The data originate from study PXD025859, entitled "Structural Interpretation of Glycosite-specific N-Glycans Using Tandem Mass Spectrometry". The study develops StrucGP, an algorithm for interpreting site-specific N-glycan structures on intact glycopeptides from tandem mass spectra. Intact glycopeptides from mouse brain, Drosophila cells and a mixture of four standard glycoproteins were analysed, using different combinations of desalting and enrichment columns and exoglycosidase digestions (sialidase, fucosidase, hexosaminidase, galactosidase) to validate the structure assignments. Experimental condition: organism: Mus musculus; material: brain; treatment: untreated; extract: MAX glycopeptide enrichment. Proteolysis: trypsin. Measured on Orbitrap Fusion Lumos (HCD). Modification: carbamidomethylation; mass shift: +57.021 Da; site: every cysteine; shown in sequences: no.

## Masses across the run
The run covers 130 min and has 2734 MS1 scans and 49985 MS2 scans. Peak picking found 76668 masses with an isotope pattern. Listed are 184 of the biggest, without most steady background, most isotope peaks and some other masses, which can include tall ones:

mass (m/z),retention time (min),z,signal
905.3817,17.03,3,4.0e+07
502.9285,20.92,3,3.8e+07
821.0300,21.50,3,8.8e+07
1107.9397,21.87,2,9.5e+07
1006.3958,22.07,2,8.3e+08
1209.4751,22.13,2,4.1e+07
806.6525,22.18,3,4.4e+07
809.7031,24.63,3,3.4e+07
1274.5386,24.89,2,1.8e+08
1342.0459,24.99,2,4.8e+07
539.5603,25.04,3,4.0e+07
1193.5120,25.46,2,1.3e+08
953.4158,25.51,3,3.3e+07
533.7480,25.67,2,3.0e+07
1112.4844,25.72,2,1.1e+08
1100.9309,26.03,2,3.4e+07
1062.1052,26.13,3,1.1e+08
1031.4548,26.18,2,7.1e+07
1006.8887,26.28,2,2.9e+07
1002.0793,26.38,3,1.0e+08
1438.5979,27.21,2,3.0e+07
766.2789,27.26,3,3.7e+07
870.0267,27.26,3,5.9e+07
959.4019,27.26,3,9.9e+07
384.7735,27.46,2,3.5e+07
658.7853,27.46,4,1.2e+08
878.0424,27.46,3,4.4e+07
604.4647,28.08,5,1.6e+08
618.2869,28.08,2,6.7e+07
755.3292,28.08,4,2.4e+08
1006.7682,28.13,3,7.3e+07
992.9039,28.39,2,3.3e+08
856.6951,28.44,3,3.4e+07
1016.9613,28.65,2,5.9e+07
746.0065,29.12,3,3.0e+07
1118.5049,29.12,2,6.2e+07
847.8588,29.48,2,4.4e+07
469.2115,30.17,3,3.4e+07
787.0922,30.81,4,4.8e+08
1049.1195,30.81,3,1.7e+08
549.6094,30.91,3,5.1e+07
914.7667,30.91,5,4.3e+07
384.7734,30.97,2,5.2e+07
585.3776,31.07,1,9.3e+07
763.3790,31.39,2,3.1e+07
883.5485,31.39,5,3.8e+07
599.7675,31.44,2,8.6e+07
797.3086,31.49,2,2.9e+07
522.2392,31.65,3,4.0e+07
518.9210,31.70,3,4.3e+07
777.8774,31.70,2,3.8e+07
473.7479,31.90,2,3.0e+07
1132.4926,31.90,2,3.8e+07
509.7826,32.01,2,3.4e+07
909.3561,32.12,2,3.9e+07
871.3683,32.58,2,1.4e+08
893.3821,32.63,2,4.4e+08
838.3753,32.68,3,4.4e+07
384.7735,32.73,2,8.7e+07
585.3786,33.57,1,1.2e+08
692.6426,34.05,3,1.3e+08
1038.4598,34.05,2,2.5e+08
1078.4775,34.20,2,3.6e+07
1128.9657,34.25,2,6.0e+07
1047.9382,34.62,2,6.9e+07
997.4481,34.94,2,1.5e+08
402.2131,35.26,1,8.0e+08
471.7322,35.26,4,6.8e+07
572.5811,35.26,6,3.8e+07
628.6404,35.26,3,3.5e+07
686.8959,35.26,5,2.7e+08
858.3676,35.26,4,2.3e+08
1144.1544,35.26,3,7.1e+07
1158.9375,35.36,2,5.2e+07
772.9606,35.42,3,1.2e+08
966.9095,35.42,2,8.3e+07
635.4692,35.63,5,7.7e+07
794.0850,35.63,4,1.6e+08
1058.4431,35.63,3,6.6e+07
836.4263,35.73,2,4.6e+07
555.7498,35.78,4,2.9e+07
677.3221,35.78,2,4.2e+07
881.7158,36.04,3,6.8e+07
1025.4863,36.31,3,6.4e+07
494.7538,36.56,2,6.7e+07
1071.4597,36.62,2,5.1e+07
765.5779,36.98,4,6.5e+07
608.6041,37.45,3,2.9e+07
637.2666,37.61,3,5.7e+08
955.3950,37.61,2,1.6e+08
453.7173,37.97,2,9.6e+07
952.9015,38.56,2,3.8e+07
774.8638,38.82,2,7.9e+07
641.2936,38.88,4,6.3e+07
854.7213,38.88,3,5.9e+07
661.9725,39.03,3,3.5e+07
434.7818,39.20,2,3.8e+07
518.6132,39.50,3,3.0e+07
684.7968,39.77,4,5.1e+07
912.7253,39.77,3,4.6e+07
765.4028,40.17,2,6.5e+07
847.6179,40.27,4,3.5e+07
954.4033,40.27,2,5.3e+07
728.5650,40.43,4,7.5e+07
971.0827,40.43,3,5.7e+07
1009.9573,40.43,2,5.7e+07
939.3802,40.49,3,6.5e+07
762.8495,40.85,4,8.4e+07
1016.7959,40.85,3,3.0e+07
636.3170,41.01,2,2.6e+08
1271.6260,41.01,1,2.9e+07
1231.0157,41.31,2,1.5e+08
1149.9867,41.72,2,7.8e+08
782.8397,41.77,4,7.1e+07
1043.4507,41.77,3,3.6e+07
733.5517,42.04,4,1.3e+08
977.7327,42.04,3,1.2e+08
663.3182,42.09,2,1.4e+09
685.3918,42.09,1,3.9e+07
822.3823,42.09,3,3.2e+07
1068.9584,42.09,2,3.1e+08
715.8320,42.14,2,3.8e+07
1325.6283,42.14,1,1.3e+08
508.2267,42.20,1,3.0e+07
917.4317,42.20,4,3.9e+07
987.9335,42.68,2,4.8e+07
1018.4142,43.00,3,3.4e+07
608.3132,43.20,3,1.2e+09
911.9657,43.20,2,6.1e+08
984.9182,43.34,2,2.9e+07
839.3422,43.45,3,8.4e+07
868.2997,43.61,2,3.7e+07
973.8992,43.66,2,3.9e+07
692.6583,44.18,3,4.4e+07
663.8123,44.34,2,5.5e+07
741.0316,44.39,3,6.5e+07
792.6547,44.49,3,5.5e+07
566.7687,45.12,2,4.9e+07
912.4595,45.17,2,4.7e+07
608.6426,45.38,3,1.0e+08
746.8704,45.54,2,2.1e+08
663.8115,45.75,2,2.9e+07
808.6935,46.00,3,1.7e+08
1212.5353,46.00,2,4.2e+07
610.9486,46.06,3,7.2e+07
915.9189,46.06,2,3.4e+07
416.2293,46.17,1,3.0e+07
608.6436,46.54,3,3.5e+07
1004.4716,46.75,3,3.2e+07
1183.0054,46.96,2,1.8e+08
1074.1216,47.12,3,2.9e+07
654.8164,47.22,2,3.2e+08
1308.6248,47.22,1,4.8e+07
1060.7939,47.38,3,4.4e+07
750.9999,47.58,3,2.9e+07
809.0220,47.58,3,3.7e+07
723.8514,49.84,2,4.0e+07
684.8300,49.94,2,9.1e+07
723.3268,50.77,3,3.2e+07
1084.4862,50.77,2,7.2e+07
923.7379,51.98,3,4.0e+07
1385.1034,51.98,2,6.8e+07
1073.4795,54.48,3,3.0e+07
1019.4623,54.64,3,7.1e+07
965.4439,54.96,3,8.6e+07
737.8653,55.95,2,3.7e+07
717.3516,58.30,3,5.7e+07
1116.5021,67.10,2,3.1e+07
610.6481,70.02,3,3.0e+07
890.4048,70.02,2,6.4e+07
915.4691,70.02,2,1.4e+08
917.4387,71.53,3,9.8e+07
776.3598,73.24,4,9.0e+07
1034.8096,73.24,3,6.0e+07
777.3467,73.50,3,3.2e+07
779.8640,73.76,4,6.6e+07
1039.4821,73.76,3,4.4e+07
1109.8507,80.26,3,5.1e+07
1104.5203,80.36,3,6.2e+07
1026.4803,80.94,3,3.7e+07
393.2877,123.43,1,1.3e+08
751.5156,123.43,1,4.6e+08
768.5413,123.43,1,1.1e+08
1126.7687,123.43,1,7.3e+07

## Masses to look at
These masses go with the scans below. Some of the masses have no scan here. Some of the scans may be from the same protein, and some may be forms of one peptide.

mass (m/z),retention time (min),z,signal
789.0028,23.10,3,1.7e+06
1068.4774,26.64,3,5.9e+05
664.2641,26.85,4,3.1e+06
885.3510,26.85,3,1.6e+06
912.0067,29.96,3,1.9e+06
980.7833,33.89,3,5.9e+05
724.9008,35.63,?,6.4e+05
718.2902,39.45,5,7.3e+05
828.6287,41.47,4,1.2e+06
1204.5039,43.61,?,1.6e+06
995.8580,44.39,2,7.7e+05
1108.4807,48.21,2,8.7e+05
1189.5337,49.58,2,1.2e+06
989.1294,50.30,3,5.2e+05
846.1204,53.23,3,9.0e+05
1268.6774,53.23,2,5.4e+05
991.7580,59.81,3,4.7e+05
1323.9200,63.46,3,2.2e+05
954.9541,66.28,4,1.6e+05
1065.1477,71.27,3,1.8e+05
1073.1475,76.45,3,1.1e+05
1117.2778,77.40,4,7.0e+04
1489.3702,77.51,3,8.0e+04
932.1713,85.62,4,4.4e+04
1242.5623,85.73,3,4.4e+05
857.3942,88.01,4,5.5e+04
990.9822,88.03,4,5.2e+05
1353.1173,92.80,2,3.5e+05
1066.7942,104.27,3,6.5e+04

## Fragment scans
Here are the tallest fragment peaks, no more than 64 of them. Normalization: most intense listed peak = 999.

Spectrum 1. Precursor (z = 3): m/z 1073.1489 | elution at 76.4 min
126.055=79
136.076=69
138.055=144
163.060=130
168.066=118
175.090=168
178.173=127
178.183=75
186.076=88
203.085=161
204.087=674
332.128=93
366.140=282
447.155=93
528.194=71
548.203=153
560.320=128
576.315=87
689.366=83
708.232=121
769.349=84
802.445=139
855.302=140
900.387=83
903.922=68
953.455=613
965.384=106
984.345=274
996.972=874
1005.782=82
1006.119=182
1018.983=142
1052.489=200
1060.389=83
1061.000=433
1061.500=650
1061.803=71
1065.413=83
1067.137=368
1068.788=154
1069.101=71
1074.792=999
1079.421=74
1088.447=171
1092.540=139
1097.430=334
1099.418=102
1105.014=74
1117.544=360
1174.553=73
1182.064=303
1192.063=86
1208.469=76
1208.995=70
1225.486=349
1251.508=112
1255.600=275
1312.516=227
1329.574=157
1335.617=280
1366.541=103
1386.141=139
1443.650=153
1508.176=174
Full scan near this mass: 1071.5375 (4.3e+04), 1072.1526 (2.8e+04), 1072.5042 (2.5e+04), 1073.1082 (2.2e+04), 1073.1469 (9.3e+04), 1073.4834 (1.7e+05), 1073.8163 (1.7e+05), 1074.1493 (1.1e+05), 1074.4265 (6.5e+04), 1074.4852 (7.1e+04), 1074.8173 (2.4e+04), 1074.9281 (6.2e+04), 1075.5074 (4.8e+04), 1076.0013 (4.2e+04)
Match: AMEDTCFEIQSPSCTDSQSQILEYIHK (0.99)
Annotation:
560.32: y4
689.37: y5
802.45: y6
953.46: y16^2
996.97: y17^2
1061.00: y18^2
1117.54: y19^2
1182.06: y20^2
1255.60: y21^2
1335.62: y22^2
1386.14: y23^2
1443.65: y24^2
1508.18: y25^2
1005.78: y25^3
203.09: b2
332.13: b3
447.16: b4
548.20: b5
708.23: b6
855.30: b7
984.35: b8
1097.43: b9
1225.49: b10
1312.52: b11
1052.49: y18-NH3^2
1079.42: b9-H2O
1208.47: b10-NH3
175.09: a2
1067.14: p-H2O^3
136.08: imm. Y
1006.12: y25^3+i
1061.50: y18^2+i

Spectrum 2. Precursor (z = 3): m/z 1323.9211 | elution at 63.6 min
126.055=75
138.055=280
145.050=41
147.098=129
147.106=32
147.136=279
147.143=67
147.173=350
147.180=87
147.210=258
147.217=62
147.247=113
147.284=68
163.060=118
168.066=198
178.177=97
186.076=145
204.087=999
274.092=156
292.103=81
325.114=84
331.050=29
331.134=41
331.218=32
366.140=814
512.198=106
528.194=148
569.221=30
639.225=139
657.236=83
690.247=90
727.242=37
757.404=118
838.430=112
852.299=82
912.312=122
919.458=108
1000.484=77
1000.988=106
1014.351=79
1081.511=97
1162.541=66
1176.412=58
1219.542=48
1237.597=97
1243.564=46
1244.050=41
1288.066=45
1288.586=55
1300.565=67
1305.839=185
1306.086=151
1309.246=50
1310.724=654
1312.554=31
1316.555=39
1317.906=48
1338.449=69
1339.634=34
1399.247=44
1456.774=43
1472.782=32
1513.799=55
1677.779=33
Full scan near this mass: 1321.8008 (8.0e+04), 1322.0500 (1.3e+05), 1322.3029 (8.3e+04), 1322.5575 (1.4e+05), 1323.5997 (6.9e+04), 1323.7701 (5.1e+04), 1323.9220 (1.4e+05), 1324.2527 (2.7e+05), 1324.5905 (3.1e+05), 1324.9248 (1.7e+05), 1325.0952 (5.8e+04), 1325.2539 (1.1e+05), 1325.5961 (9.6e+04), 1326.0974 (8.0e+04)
Match: AQDADDESAYAVQYRPEAEEYTEQAEAEHVEAAQR (0.60); else none of these (0.40)
Annotation:
1677.78: y29^2
1316.56: b23^2
727.24: b7-H2O
1317.91: p-H2O^3

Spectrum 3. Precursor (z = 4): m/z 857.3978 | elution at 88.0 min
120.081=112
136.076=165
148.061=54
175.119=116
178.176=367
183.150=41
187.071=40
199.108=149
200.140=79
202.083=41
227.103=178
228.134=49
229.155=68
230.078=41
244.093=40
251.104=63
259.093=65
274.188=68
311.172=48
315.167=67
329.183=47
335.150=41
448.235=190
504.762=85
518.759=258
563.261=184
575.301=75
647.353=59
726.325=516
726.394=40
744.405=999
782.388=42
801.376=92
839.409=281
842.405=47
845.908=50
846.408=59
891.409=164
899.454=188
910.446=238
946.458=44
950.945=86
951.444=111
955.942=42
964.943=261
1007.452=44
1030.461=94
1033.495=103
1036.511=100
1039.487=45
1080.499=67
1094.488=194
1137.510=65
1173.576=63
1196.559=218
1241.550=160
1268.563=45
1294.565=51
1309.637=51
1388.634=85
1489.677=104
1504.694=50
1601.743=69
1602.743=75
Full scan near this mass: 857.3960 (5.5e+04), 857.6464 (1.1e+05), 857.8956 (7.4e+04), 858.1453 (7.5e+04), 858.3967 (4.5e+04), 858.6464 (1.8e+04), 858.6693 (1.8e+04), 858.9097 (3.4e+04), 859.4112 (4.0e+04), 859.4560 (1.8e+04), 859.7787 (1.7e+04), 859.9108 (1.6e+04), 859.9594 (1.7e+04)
Match: AAQFAT[Phospho]ADPEPPLEELGYHIYSSDPPFEVR (0.45); else AAQFATADPEPPLEELGY[Phospho]HIYSSDPPFEVR (0.45)
The peaks do not settle the modification site.
Annotation (best match):
175.12: y1
274.19: y2
647.35: y5
744.41: y6
946.46: y8
1033.50: y9
1196.56: y10
1309.64: y11
782.39: y20^3
726.39: y6-H2O
842.41: y7-NH3
120.08: imm. F
136.08: imm. Y

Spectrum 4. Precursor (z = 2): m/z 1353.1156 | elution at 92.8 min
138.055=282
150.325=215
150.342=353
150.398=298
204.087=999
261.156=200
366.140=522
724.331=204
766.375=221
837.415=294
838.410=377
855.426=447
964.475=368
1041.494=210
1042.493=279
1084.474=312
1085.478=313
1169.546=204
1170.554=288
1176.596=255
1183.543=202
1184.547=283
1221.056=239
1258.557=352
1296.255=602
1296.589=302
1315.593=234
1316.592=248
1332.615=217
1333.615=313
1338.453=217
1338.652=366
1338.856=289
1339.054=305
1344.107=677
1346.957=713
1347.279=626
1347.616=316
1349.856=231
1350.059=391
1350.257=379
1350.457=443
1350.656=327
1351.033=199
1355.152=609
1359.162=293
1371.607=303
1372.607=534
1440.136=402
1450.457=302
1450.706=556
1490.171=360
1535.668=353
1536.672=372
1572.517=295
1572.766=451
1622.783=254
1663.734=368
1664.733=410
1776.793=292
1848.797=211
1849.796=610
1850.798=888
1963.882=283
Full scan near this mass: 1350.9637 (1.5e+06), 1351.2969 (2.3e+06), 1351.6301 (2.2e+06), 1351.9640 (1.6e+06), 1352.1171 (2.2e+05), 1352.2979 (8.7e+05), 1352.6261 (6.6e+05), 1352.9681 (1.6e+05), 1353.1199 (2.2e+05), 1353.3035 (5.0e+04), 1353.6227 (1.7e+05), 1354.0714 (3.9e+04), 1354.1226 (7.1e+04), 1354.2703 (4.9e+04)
Match: YTNLSYIGEGAYGM[Oxidation]VCSAYDNVNK (0.90)
Annotation:
261.16: y2
1664.73: y15
1850.80: y17
1963.88: y18
1221.06: y22^2
855.43: b7
1041.49: b9
1169.55: b11
1332.62: b12
1536.67: b14
724.33: b6-H2O
837.42: b7-H2O
838.41: b7-NH3
1315.59: b12-NH3
1371.61: b13-H2O
1372.61: b13-NH3
1344.11: p-H2O^2
1170.55: b11+i
1316.59: b12-NH3+i
1333.62: b12+i

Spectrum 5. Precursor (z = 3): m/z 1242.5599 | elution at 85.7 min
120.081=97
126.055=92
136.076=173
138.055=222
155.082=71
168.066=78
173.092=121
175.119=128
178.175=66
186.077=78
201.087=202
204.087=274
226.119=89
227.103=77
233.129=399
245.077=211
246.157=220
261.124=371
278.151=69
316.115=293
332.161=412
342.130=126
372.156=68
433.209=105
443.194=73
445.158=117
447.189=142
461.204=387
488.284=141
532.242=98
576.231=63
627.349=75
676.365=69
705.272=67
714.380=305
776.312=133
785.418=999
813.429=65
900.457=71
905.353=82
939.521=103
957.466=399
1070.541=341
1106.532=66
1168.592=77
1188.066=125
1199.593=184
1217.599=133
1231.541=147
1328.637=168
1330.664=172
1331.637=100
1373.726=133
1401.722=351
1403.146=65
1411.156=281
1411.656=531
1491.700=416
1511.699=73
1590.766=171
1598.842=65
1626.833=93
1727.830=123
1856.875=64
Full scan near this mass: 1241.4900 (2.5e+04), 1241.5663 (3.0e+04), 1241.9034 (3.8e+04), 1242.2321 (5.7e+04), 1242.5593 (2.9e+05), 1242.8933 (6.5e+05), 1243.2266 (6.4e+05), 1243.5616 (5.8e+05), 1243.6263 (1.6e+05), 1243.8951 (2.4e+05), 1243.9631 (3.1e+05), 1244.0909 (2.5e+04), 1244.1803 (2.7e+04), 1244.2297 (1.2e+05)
Match: AEDEPYAEPYADYGGLQEHVYEEIGDAPELEAR (0.99)
Annotation:
175.12: y1
246.16: y2
488.28: y4
714.38: y6
785.42: y7
957.47: y9
1070.54: y10
1199.59: y11
1328.64: y12
1491.70: y13
1590.77: y14
1727.83: y15
1856.88: y16
1106.53: y20^2
1188.07: y21^2
1411.16: y25^2
201.09: b2
316.12: b3
445.16: b4
705.27: b6
776.31: b7
905.35: b8
173.09: a2
227.10: int. EP
233.13: int. PY-CO
245.08: int. ED
261.12: int. PY
332.16: int. PYA
342.13: int. DEP
447.19: int. PYAD
461.20: int. EPYA
136.08: imm. Y
1411.66: y25^2+i

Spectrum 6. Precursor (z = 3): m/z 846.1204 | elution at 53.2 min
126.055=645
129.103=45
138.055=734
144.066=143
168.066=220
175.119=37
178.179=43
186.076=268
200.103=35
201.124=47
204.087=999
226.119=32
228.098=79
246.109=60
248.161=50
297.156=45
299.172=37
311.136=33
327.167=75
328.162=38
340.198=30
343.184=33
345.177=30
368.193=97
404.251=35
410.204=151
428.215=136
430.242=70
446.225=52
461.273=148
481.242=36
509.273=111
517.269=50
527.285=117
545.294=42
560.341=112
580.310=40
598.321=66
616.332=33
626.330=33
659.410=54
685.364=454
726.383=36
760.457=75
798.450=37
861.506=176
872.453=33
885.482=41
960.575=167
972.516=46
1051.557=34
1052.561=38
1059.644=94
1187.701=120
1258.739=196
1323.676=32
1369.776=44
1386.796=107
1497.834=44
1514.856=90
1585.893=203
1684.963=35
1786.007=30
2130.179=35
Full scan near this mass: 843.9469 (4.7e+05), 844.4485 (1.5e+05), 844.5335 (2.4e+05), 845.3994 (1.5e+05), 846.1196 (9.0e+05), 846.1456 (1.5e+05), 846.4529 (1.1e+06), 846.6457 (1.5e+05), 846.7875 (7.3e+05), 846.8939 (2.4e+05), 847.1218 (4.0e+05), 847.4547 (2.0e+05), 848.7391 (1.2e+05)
Match: SGTVTVAQQAQVVTTVVGGVTK plus O-linked sugar of composition HexNAc2 (+406.159 Da), site not determined (0.90)
Annotation:
248.16: y2
404.25: y4
461.27: y5
560.34: y6
659.41: y7
760.46: y8
861.51: y9
960.58: y10
1059.64: y11
1187.70: y12
1258.74: y13
1386.80: y14
1514.86: y15
1585.89: y16
1684.96: y17
1786.01: y18
246.11: b3
345.18: b4
446.23: b5
545.29: b6
616.33: b7
872.45: b9
129.10: y1-H2O
1369.78: y14-NH3
1497.83: y15-NH3
228.10: b3-H2O
327.17: b4-H2O
428.22: b5-H2O
527.29: b6-H2O
598.32: b7-H2O
726.38: b8-H2O
138.06: HexNAc fragment
144.07: HexNAc fragment
168.07: HexNAc-2H2O
186.08: HexNAc-H2O
204.09: HexNAc
2130.18: Y0
200.10: int. AQ
201.12: int. TV
299.17: int. VAQ
328.16: int. AQQ

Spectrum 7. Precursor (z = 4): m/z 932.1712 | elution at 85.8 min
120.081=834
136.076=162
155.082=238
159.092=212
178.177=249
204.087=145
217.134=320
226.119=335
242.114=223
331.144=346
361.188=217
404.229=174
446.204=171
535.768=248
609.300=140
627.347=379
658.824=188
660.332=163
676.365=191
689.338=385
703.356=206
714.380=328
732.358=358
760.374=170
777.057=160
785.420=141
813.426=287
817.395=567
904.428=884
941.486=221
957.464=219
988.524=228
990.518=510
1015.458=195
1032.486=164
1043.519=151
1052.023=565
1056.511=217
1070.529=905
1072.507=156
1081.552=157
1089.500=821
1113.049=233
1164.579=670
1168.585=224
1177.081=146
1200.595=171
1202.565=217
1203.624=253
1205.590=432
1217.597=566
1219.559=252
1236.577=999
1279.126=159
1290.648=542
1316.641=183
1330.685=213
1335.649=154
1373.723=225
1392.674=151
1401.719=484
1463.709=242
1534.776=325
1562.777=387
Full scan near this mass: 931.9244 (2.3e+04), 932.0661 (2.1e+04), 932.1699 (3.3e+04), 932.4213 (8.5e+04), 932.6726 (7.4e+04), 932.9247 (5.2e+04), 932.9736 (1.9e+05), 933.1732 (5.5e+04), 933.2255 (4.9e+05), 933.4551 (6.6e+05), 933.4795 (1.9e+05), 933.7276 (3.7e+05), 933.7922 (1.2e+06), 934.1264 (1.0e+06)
The same neutral mass as scan 5, at another charge and at about the same time. Shared peaks include that scan's y6, y7, y9 and y10.
Match: AEDEPYAEPYADYGGLQEHVYEEIGDAPELEAR (0.60); else none of these (0.40)
Annotation:
714.38: y6
785.42: y7
957.46: y9
1070.53: y10
535.77: y10^2
1236.58: y22-H2O^2
136.08: imm. Y
Probably mixed in: AVCMLSNTTAIAEAWAR (2+), giving b3 331.14, y6 703.36, y9 988.52, y12 1290.65, y14 1534.78

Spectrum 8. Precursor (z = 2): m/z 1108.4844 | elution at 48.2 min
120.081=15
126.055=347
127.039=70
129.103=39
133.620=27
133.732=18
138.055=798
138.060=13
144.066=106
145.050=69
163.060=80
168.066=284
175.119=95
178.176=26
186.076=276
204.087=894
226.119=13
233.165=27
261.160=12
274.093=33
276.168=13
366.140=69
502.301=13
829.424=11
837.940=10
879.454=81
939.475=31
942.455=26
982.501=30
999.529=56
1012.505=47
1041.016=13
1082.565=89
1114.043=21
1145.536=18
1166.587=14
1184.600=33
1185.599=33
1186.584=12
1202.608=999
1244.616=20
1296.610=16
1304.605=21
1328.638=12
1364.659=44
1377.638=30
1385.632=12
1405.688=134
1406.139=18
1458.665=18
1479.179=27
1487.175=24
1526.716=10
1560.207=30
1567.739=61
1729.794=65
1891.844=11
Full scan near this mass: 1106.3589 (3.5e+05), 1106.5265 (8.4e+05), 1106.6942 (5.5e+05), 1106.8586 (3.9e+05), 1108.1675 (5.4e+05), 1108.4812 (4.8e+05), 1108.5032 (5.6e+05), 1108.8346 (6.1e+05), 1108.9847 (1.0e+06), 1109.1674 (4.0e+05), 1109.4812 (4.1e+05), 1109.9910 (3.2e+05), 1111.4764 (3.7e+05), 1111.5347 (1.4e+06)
Match: FLSYN[Glycan:HexNAc2Hex5]VTR (0.90)
Annotation:
175.12: y1
276.17: y2
261.16: b2
233.17: a2
138.06: HexNAc fragment
144.07: HexNAc fragment
168.07: HexNAc-2H2O
186.08: HexNAc-H2O
204.09: HexNAc
366.14: HexHexNAc
999.53: Y0
1202.61: Y1
1405.69: Y2
1567.74: Y3
1729.79: Y4
1891.84: Y5
120.08: imm. F

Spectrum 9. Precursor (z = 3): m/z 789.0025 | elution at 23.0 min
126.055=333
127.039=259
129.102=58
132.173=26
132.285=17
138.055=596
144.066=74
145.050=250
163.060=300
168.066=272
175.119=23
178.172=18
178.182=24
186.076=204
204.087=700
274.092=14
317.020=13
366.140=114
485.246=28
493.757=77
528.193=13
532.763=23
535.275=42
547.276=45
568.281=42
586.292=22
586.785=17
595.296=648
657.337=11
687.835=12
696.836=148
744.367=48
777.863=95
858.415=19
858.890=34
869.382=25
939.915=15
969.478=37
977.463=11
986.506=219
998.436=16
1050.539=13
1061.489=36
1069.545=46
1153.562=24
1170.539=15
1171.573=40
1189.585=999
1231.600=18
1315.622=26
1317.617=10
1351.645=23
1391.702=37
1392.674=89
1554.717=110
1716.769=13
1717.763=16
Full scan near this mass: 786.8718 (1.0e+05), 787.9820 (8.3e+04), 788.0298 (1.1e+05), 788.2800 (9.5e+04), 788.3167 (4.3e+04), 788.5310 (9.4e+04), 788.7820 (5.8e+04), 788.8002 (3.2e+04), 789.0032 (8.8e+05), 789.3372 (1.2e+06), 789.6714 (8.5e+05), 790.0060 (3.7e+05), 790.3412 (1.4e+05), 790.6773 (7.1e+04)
Match: KN[Glycan:HexNAc2Hex6]STAYFR (0.90)
Annotation:
175.12: y1
485.25: y3
657.34: y5
744.37: y6
858.42: y7
138.06: HexNAc fragment
144.07: HexNAc fragment
168.07: HexNAc-2H2O
186.08: HexNAc-H2O
204.09: HexNAc
366.14: HexHexNAc
493.76: Y0^2
528.19: Hex2HexNAc
595.30: Y1^2
696.84: Y2^2
777.86: Y3^2
858.89: Y4^2
939.92: Y5^2
986.51: Y0
1189.59: Y1
1392.67: Y2
1554.72: Y3
1716.77: Y4
1717.76: Y4+i

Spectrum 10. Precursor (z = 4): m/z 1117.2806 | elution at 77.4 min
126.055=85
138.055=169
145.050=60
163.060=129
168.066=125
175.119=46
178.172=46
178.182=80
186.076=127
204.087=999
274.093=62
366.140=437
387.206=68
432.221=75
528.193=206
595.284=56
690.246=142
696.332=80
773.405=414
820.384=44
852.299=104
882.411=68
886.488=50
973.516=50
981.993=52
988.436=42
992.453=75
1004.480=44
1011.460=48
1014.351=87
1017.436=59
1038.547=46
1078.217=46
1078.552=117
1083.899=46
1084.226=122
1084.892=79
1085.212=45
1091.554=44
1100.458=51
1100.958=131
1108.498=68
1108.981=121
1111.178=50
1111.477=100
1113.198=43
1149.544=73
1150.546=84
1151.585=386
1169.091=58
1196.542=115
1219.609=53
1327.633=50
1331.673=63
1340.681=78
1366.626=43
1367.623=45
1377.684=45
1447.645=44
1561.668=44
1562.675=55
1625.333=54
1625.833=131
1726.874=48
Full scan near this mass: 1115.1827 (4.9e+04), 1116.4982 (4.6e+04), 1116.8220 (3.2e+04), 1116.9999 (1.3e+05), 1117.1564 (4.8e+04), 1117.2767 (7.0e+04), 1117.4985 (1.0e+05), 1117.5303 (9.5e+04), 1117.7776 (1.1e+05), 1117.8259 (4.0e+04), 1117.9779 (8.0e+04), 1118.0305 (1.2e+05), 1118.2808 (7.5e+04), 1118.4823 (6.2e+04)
Match: VEFDDKGNVITSYGNPILLNSSIPEDATIK, glycosylated (about 1216 Da of glycan, composition uncertain) (0.90)
Annotation:
773.41: y7
387.21: y7^2
886.49: y8
973.52: y9
820.38: b15^2
981.99: b18^2
1038.55: b19^2
138.06: HexNAc fragment
168.07: HexNAc-2H2O
186.08: HexNAc-H2O
204.09: HexNAc
366.14: HexHexNAc
528.19: Hex2HexNAc
1083.90: Y0^3
1151.59: Y1^3
1625.33: Y0^2
1726.87: Y1^2
1084.23: Y0^3+i
1625.83: Y0^2+i

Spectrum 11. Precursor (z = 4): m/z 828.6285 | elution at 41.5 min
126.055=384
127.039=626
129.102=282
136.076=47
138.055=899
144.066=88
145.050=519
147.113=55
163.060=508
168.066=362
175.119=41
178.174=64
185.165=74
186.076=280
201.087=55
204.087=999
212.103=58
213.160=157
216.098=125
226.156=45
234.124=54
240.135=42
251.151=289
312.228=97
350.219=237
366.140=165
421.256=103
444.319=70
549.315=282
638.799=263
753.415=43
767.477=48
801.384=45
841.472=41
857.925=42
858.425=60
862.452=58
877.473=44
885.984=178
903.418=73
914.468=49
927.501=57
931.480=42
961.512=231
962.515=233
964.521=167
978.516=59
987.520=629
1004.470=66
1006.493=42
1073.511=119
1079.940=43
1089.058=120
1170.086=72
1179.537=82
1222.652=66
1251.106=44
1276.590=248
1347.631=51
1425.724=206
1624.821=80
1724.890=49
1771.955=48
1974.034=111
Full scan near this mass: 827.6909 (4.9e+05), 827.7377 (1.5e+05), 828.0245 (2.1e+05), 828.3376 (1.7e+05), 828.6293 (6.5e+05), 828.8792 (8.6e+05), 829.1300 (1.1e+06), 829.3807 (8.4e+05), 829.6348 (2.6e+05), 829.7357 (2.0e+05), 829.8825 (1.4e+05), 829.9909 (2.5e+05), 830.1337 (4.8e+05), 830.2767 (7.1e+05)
Match: LHVAQPEN[Glycan:HexNAc2Hex7]DSHVALLK (0.90)
Annotation:
147.11: y1
444.32: y4
767.48: y7
1222.65: y11
251.15: b2
350.22: b3
421.26: b4
549.32: b5
129.10: y1-H2O
1073.51: b10-H2O
138.06: HexNAc fragment
144.07: HexNAc fragment
168.07: HexNAc-2H2O
186.08: HexNAc-H2O
204.09: HexNAc
366.14: HexHexNAc
885.98: Y0^2
987.52: Y1^2
1089.06: Y2^2
1170.09: Y3^2
1251.11: Y4^2
1974.03: Y1

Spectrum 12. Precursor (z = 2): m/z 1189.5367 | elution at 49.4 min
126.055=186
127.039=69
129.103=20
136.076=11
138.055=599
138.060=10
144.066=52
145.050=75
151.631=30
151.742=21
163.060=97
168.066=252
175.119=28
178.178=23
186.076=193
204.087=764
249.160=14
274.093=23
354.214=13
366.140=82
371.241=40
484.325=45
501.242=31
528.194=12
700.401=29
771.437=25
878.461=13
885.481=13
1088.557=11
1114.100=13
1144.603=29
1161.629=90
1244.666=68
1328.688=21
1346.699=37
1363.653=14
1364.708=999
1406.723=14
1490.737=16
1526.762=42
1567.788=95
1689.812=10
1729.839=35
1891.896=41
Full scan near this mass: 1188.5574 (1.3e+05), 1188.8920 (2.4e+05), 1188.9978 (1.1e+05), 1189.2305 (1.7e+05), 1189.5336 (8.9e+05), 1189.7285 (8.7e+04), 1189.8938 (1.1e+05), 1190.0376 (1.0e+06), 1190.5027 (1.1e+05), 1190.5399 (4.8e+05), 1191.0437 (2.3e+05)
Match: IYNASELPVR plus an N-glycan near 1216 Da; its composition is open (0.90)
Annotation:
175.12: y1
371.24: y3
484.33: y4
700.40: y6
771.44: y7
885.48: y8
354.21: y3-NH3
249.16: a2
138.06: HexNAc fragment
144.07: HexNAc fragment
168.07: HexNAc-2H2O
186.08: HexNAc-H2O
204.09: HexNAc
366.14: HexHexNAc
528.19: Hex2HexNAc
1161.63: Y0
1364.71: Y1
1567.79: Y2
1729.84: Y3
1891.90: Y4
136.08: imm. Y

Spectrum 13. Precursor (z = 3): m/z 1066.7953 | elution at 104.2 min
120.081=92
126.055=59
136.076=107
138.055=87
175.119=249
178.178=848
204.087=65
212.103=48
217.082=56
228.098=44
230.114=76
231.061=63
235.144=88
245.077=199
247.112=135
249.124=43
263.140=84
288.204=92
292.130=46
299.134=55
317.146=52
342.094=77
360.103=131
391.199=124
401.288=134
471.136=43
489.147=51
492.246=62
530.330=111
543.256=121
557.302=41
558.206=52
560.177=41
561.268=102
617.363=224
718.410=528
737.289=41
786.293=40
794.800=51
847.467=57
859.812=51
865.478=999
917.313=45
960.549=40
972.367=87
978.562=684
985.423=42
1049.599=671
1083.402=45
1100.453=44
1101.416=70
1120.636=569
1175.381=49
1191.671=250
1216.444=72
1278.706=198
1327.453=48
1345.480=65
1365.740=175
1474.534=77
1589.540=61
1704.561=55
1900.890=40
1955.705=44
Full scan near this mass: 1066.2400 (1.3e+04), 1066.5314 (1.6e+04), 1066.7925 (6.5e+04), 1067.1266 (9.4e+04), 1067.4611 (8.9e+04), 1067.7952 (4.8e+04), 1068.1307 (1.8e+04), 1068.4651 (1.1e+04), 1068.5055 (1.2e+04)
Match: VYQTS[Phospho]PTDEDEEDDESSAAALFTSELLR (0.90); else VYQTSPT[Phospho]DEDEEDDESSAAALFTSELLR (0.10)
The peaks do not settle the modification site.
Annotation (best match):
175.12: y1
288.20: y2
401.29: y3
530.33: y4
617.36: y5
718.41: y6
865.48: y7
978.56: y8
1049.60: y9
1120.64: y10
1191.67: y11
1278.71: y12
1365.74: y13
263.14: b2
391.20: b3
492.25: b4
972.37: b8
1101.42: b9
1216.44: b10
1345.48: b11
1474.53: b12
847.47: y7-H2O
960.55: y8-H2O
561.27: b5-H3PO4
1083.40: b9-H2O
235.14: a2
212.10: int. QT-H2O
217.08: int. TD
230.11: int. QT
231.06: int. DD
245.08: int. DE
249.12: int. FT
292.13: int. YQ
317.15: int. SSAA
342.09: int. DED-H2O
360.10: int. DED
489.15: int. DEDE
558.21: int. PTDED
560.18: int. YQTS[Phospho]
120.08: imm. F
136.08: imm. Y

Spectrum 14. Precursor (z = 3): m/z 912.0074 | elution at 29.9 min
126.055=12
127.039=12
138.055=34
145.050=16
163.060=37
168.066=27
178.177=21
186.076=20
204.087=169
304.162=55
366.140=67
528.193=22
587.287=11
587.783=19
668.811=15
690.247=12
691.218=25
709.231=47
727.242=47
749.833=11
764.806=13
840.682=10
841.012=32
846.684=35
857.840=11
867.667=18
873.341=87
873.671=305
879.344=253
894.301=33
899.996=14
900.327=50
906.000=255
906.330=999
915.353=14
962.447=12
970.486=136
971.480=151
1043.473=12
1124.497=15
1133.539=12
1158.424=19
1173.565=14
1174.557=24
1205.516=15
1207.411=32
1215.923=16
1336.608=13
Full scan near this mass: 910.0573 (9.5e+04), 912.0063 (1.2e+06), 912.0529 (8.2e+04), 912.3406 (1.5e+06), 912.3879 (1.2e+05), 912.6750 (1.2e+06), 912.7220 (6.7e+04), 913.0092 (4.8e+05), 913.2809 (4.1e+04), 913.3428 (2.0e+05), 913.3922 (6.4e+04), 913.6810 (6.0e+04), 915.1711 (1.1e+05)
Match: QLDHES[Phospho]DDADREDEERS[Phospho]QDER (0.55); else none of these (0.45)
Annotation:
304.16: y2
764.81: y11^2
857.84: y13^2
915.35: y14^2
1215.92: b19^2
1207.41: b19-NH3^2
879.34: p-H3PO4^3
906.00: p-H2O^3
906.33: p-NH3^3

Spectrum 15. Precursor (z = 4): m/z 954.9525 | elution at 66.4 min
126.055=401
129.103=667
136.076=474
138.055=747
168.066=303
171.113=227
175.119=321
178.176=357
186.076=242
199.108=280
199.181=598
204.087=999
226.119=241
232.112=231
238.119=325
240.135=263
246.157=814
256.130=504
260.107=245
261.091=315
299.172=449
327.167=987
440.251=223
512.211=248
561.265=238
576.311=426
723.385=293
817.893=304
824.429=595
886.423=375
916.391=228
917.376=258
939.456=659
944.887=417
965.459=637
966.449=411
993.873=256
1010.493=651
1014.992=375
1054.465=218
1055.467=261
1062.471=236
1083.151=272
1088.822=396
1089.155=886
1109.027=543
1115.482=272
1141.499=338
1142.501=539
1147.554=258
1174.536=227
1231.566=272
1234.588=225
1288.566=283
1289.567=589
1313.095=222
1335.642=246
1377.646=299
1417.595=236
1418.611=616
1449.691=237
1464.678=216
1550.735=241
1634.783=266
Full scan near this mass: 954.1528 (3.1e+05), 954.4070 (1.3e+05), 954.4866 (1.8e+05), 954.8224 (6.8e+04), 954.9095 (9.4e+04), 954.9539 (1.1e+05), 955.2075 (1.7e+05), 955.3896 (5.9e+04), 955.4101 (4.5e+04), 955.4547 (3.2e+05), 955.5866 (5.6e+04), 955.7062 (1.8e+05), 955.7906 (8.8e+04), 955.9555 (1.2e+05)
Match: LIPTGAPGNNEQYNMGMVGTHGLETSHADTFGGSISR (0.99)
Annotation:
175.12: y1
576.31: y6
723.39: y7
824.43: y8
939.46: y9
1010.49: y10
1147.55: y11
1234.59: y12
1335.64: y13
1464.68: y14
1634.78: y16
817.89: y16^2
886.42: y17^2
965.46: y19^2
1014.99: y20^2
1109.03: y22^2
1174.54: y23^2
1231.57: y24^2
1313.10: y25^2
1088.82: y31^3
199.18: a2
226.12: int. GAP
238.12: int. PTG-H2O
256.13: int. PTG
327.17: int. PTGA
512.21: int. PGNNE
136.08: imm. Y
1089.16: y31^3+i

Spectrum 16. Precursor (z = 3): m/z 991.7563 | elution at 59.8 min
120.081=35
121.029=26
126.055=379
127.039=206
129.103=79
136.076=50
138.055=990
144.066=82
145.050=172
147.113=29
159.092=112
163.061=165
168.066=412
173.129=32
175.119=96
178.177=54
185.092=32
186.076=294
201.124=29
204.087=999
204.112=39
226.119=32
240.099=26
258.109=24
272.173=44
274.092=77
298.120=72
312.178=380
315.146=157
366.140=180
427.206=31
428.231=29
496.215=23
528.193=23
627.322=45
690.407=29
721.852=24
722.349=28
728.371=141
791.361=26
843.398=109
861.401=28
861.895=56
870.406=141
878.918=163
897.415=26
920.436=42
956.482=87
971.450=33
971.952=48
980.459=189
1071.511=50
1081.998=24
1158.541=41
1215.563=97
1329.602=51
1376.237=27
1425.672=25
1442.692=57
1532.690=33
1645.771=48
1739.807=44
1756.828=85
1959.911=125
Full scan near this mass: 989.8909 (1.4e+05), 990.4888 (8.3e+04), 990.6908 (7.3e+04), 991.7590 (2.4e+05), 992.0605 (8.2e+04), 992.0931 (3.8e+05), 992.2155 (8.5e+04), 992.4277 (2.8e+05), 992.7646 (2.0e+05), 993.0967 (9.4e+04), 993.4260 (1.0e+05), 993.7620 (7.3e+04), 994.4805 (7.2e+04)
Match: WQLNGSDIDTSLDHR carrying about 1216 Da of N-glycan of unsettled composition (0.90)
Annotation:
175.12: y1
312.18: y2
427.21: y3
627.32: y5
728.37: y6
843.40: y7
956.48: y8
1071.51: y9
1158.54: y10
1215.56: y11
1329.60: y12
1442.69: y13
721.85: y13^2
315.15: b2
428.23: b3
1425.67: y13-NH3
298.12: b2-NH3
897.42: b8-NH3
138.06: HexNAc fragment
144.07: HexNAc fragment
168.07: HexNAc-2H2O
186.08: HexNAc-H2O
204.09: HexNAc
366.14: HexHexNAc
528.19: Hex2HexNAc
878.92: Y0^2
980.46: Y1^2
1082.00: Y2^2
1756.83: Y0
1959.91: Y1
173.13: int. SL-CO
201.12: int. SL
159.09: imm. W
722.35: y13^2+i

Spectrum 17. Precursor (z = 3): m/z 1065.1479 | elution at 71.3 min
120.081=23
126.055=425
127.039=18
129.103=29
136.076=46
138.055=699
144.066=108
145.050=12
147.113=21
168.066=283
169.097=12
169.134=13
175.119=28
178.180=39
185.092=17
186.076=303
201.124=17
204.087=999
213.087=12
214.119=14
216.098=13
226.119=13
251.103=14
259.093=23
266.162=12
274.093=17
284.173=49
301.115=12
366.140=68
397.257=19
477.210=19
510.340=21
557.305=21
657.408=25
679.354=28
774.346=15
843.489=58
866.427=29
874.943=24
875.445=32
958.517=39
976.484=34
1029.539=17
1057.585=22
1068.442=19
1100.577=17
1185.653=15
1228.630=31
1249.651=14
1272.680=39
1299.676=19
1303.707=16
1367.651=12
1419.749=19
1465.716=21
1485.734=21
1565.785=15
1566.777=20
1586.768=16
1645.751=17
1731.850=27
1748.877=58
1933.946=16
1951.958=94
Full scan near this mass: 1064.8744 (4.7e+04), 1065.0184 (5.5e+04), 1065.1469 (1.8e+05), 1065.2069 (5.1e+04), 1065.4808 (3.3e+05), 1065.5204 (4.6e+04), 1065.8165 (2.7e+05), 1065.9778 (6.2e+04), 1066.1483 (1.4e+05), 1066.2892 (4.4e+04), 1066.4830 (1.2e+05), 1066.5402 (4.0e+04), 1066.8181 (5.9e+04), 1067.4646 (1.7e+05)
Match: ASGNFSQVDWFLIHK carrying about 1445 Da of N-glycan of unsettled composition (0.90)
Annotation:
147.11: y1
284.17: y2
397.26: y3
510.34: y4
657.41: y5
843.49: y6
958.52: y7
1057.59: y8
1185.65: y9
1272.68: y10
1419.75: y11
216.10: b3
477.21: b5
1465.72: b13
129.10: y1-H2O
266.16: y2-H2O
774.35: b8-NH3
138.06: HexNAc fragment
144.07: HexNAc fragment
168.07: HexNAc-2H2O
186.08: HexNAc-H2O
204.09: HexNAc
366.14: HexHexNAc
874.94: Y0^2
976.48: Y1^2
1748.88: Y0
1951.96: Y1
120.08: imm. F
875.45: Y0^2+i

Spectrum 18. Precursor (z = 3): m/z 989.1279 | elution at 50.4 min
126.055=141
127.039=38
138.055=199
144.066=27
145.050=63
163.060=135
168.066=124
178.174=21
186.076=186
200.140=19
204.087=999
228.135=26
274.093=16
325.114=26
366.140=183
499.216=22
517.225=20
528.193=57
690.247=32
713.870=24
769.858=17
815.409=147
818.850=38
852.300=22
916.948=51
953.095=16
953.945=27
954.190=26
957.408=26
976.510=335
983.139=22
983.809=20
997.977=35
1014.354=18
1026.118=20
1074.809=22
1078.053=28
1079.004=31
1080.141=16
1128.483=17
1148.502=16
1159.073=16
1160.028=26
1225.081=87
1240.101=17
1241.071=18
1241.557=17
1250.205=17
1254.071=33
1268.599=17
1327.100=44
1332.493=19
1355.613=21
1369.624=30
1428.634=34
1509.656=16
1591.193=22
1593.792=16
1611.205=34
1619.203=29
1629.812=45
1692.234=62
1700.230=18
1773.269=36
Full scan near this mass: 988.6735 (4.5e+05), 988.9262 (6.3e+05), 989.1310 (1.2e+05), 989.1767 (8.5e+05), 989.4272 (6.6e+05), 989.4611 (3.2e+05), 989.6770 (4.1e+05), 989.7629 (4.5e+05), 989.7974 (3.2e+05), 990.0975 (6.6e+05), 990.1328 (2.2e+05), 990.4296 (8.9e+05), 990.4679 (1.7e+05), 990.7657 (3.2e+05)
Match: NLDSSPETSSSM[Oxidation]SSVPHSSSIANLQTASK (0.60); else none of these (0.40)
Annotation:
1225.08: y24^2
1268.60: y25^2
1369.62: y27^2
228.14: b2
517.23: b5
499.22: b5-H2O
200.14: a2

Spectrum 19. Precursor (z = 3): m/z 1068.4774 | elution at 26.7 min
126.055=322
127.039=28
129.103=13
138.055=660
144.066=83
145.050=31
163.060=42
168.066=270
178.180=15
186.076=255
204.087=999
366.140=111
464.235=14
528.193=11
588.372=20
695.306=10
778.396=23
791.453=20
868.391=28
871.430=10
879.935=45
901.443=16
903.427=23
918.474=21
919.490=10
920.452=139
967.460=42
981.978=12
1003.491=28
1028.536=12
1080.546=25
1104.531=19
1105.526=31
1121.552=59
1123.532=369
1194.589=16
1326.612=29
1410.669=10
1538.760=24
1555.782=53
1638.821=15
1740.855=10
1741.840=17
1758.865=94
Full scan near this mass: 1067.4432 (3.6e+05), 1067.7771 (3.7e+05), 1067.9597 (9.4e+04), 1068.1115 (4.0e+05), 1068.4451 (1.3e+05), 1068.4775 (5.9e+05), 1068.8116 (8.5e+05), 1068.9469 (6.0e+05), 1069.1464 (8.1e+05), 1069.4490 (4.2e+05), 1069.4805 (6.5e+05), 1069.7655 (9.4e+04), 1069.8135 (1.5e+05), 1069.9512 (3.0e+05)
Match: TSSQNNVHVLNTNK, glycosylated (about 1648 Da of glycan, composition uncertain) (0.90)
Annotation:
868.39: b8
967.46: b9
1080.55: b10
1194.59: b11
129.10: y1-H2O
138.06: HexNAc fragment
144.07: HexNAc fragment
168.07: HexNAc-2H2O
186.08: HexNAc-H2O
204.09: HexNAc
366.14: HexHexNAc
528.19: Hex2HexNAc
778.40: Y0^2
879.94: Y1^2
1555.78: Y0
1758.87: Y1

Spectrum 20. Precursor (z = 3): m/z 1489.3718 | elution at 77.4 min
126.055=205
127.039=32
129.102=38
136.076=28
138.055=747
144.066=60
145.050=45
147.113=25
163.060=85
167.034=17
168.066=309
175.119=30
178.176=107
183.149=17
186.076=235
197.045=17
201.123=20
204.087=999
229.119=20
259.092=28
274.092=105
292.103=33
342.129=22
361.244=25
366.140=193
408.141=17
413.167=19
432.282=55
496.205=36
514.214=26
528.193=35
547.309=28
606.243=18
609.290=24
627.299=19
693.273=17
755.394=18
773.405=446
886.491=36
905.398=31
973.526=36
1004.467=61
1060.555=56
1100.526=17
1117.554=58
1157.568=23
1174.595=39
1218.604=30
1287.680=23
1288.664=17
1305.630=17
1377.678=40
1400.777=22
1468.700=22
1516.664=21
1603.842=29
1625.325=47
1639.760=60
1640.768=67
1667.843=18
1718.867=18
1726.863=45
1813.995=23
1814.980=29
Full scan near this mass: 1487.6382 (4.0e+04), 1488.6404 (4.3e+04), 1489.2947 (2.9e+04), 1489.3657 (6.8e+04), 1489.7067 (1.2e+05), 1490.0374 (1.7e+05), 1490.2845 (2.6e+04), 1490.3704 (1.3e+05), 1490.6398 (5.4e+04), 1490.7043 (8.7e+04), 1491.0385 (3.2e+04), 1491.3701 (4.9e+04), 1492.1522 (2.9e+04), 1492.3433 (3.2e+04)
Match: VEFDDKGNVITSYGNPILLNSSIPEDATIK with an N-glycan of about 1216 Da, composition not settled (0.90)
Annotation:
147.11: y1
361.24: y3
432.28: y4
547.31: y5
773.41: y7
886.49: y8
973.53: y9
1060.56: y10
1174.60: y11
1287.68: y12
1400.78: y13
229.12: b2
606.24: b5
905.40: b8
1004.47: b9
1117.55: b10
1218.60: b11
1305.63: b12
1468.70: b13
1639.76: b15
129.10: y1-H2O
755.39: y7-H2O
1157.57: y11-NH3
1100.53: b10-NH3
201.12: a2
138.06: HexNAc fragment
144.07: HexNAc fragment
168.07: HexNAc-2H2O
186.08: HexNAc-H2O
204.09: HexNAc
366.14: HexHexNAc
528.19: Hex2HexNAc
1625.33: Y0^2
1726.86: Y1^2
342.13: int. PED
413.17: int. PEDA
514.21: int. PEDAT
627.30: int. PEDATI
136.08: imm. Y
1640.77: b15+i

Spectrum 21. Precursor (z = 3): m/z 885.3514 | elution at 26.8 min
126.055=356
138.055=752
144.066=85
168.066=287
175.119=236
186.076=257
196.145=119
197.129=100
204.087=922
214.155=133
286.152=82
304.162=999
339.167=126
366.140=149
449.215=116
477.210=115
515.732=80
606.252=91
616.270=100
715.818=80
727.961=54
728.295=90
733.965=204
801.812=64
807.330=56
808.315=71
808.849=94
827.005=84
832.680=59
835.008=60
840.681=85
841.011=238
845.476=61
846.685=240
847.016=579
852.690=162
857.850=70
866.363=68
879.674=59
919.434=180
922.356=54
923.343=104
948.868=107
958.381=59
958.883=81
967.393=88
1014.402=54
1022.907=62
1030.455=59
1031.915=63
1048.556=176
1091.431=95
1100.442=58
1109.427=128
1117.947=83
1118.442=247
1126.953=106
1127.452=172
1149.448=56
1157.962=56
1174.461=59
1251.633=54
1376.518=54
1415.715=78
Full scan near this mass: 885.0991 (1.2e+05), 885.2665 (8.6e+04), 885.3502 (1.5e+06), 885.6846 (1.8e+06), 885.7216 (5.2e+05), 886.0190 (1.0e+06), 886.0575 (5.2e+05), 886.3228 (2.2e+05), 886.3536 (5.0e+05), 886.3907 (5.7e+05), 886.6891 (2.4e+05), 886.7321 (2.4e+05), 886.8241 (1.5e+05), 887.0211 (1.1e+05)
Match: QLDHESDDADREDEERS[Phospho]QDER (0.90)
Annotation:
175.12: y1
857.85: y13^2
1149.45: y18^2
1118.44: b18^2
286.15: y2-H2O
923.34: b8-NH3
1109.43: b18-H2O^2
214.16: a2

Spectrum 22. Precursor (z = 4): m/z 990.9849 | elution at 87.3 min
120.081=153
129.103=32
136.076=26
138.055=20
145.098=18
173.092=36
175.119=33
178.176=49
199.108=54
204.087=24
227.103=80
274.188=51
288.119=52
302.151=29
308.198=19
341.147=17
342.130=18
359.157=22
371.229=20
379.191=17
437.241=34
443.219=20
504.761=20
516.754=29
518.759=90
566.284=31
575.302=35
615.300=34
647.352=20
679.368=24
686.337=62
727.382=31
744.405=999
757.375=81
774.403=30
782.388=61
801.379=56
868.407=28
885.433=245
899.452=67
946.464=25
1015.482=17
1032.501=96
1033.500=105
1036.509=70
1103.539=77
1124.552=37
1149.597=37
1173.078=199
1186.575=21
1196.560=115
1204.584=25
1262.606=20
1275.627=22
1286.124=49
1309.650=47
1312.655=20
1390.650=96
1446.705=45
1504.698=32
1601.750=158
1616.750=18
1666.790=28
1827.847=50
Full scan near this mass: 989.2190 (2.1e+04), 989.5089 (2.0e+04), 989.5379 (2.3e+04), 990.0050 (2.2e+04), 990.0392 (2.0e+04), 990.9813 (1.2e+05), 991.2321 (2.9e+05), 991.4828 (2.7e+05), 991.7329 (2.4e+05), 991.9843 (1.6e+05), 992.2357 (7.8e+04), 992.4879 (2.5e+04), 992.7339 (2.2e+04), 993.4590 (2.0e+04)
Match: KEIEDAAQFATADPEPPLEELGYHIYSSDPPFEVR (0.99)
Annotation:
175.12: y1
274.19: y2
647.35: y5
744.41: y6
946.46: y8
1033.50: y9
1196.56: y10
1309.65: y11
1446.71: y12
1666.79: y14
1124.55: y19^2
1173.08: y20^2
782.39: y20^3
1286.12: y22^2
371.23: b3
615.30: b5
686.34: b6
757.38: b7
379.19: b7^2
885.43: b8
443.22: b8^2
1032.50: b9
516.75: b9^2
1103.54: b10
1204.58: b11
1275.63: b12
1390.65: b13
1616.75: b15
727.38: y6-NH3
868.41: b8-NH3
1015.48: b9-NH3
1186.58: b11-H2O
145.10: int. AT-CO
173.09: int. AT
199.11: int. PE-CO
227.10: int. PE
288.12: int. TAD
308.20: int. PPL
342.13: int. DPE
359.16: int. ATAD
437.24: int. EPPL
566.28: int. PPLEE
679.37: int. PPLEEL
120.08: imm. F
136.08: imm. Y

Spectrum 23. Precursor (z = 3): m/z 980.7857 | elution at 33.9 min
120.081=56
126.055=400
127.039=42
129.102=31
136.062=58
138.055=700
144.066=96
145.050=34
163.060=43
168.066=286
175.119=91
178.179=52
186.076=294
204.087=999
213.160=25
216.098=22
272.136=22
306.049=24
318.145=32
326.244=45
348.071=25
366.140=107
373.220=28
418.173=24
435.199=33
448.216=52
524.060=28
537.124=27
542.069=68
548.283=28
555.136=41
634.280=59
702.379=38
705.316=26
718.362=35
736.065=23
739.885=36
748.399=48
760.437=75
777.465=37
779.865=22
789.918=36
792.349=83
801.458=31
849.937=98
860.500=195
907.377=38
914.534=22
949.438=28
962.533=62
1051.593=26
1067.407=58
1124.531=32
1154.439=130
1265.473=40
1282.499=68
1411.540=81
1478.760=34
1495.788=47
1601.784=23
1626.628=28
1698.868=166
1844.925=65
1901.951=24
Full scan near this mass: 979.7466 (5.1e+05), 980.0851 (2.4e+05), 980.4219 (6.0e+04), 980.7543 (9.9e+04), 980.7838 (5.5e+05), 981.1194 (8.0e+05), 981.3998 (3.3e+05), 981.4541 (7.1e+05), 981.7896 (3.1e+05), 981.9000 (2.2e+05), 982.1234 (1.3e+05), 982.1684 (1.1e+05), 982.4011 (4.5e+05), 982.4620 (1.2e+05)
Match: ANGTTHLVVTEPTR plus an N-glycan near 1445 Da; its composition is open (0.90)
Annotation:
175.12: y1
373.22: y3
702.38: y6
914.53: y8
1051.59: y9
138.06: HexNAc fragment
144.07: HexNAc fragment
168.07: HexNAc-2H2O
186.08: HexNAc-H2O
204.09: HexNAc
366.14: HexHexNAc
748.40: Y0^2
849.94: Y1^2
1495.79: Y0
1698.87: Y1
1844.93: Y1+Fuc
1901.95: Y2
213.16: int. LV

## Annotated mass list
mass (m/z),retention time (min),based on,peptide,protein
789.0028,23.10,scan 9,KN[Glycan:HexNAc2Hex6]STAYFR,Poglut1
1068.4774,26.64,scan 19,"TSSQNNVHVLNTNK with an N-glycan of about 1648 Da, composition not settled",Cntn3
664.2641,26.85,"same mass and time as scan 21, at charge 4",QLDHESDDADREDEERS[Phospho]QDER,Dmxl2
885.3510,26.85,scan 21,QLDHESDDADREDEERS[Phospho]QDER,Dmxl2
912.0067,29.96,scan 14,QLDHES[Phospho]DDADREDEERS[Phospho]QDER (uncertain),"Dmxl2, if the peptide is right"
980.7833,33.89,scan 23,"ANGTTHLVVTEPTR with an N-glycan of about 1445 Da, composition not settled",Cntn3
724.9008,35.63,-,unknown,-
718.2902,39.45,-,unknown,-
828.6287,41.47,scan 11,LHVAQPEN[Glycan:HexNAc2Hex7]DSHVALLK,Pgap1
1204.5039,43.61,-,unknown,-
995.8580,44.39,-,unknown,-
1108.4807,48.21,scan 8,FLSYN[Glycan:HexNAc2Hex5]VTR,Poglut1
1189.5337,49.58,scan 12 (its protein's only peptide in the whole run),"IYNASELPVR with an N-glycan of about 1216 Da, composition not settled",Pigs (rests on one peptide)
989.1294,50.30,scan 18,NLDSSPETSSSM[Oxidation]SSVPHSSSIANLQTASK (uncertain),"Dmxl2, if the peptide is right"
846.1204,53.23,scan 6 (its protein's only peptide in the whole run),"SGTVTVAQQAQVVTTVVGGVTK and O-linked sugar of composition HexNAc2 (+406.159 Da), position not fixed by the fragments",Hcfc1 (rests on one peptide)
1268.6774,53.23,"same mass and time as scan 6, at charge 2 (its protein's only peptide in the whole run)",SGTVTVAQQAQVVTTVVGGVTK with O-linked sugar of composition HexNAc2 (+406.159 Da); the site is not settled,Hcfc1 (rests on one peptide)
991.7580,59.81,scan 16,WQLNGSDIDTSLDHR carrying about 1216 Da of N-glycan of unsettled composition,Cntn3
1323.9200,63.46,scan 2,AQDADDESAYAVQYRPEAEEYTEQAEAEHVEAAQR (uncertain),"Apba1, if the peptide is right"
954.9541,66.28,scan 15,LIPTGAPGNNEQYNMGMVGTHGLETSHADTFGGSISR,Tnik
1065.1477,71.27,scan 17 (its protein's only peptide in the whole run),ASGNFSQVDWFLIHK plus an N-glycan near 1445 Da; its composition is open,Mcam (rests on one peptide)
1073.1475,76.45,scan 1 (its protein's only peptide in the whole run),AMEDTCFEIQSPSCTDSQSQILEYIHK,Arhgef12 (rests on one peptide)
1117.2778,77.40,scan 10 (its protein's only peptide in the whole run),"VEFDDKGNVITSYGNPILLNSSIPEDATIK with an N-glycan of about 1216 Da, composition not settled",Nt5e (rests on one peptide)
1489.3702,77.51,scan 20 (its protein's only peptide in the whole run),VEFDDKGNVITSYGNPILLNSSIPEDATIK carrying about 1216 Da of N-glycan of unsettled composition,Nt5e (rests on one peptide)
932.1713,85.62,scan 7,AEDEPYAEPYADYGGLQEHVYEEIGDAPELEAR (uncertain),"Apba1, if the peptide is right"
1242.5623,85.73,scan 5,AEDEPYAEPYADYGGLQEHVYEEIGDAPELEAR,Apba1
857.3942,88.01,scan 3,AAQFAT[Phospho]ADPEPPLEELGYHIYSSDPPFEVR (site uncertain),Pdha1
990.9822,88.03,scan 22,KEIEDAAQFATADPEPPLEELGYHIYSSDPPFEVR,Pdha1
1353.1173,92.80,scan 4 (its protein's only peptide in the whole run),YTNLSYIGEGAYGM[Oxidation]VCSAYDNVNK,MAPK1 (rests on one peptide)
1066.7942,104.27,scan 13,VYQTS[Phospho]PTDEDEEDDESSAAALFTSELLR (site uncertain),Tnik

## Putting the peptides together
- Scans 3 and 22: 2 peptides of Pyruvate dehydrogenase E1 component subunit alpha, somatic form, mitochondrial (Pdha1, P35486). These scans cover residues 344-378 of its 390 residues.
- Scans 8 and 9: 2 peptides of Protein O-glucosyltransferase 1 (Poglut1, Q8BYB9). These scans cover residues 203-210 and 369-376 of its 392 residues.
- Scans 13 and 15: 2 peptides of Traf2 and NCK-interacting protein kinase (Tnik, P83510). These scans cover residues 826-862 and 944-971 of its 1323 residues.
- Scans 16, 19 and 23: 3 peptides of Contactin-3 (Cntn3, Q07409). These scans cover residues 62-76, 488-501 and 944-957 of its 1028 residues.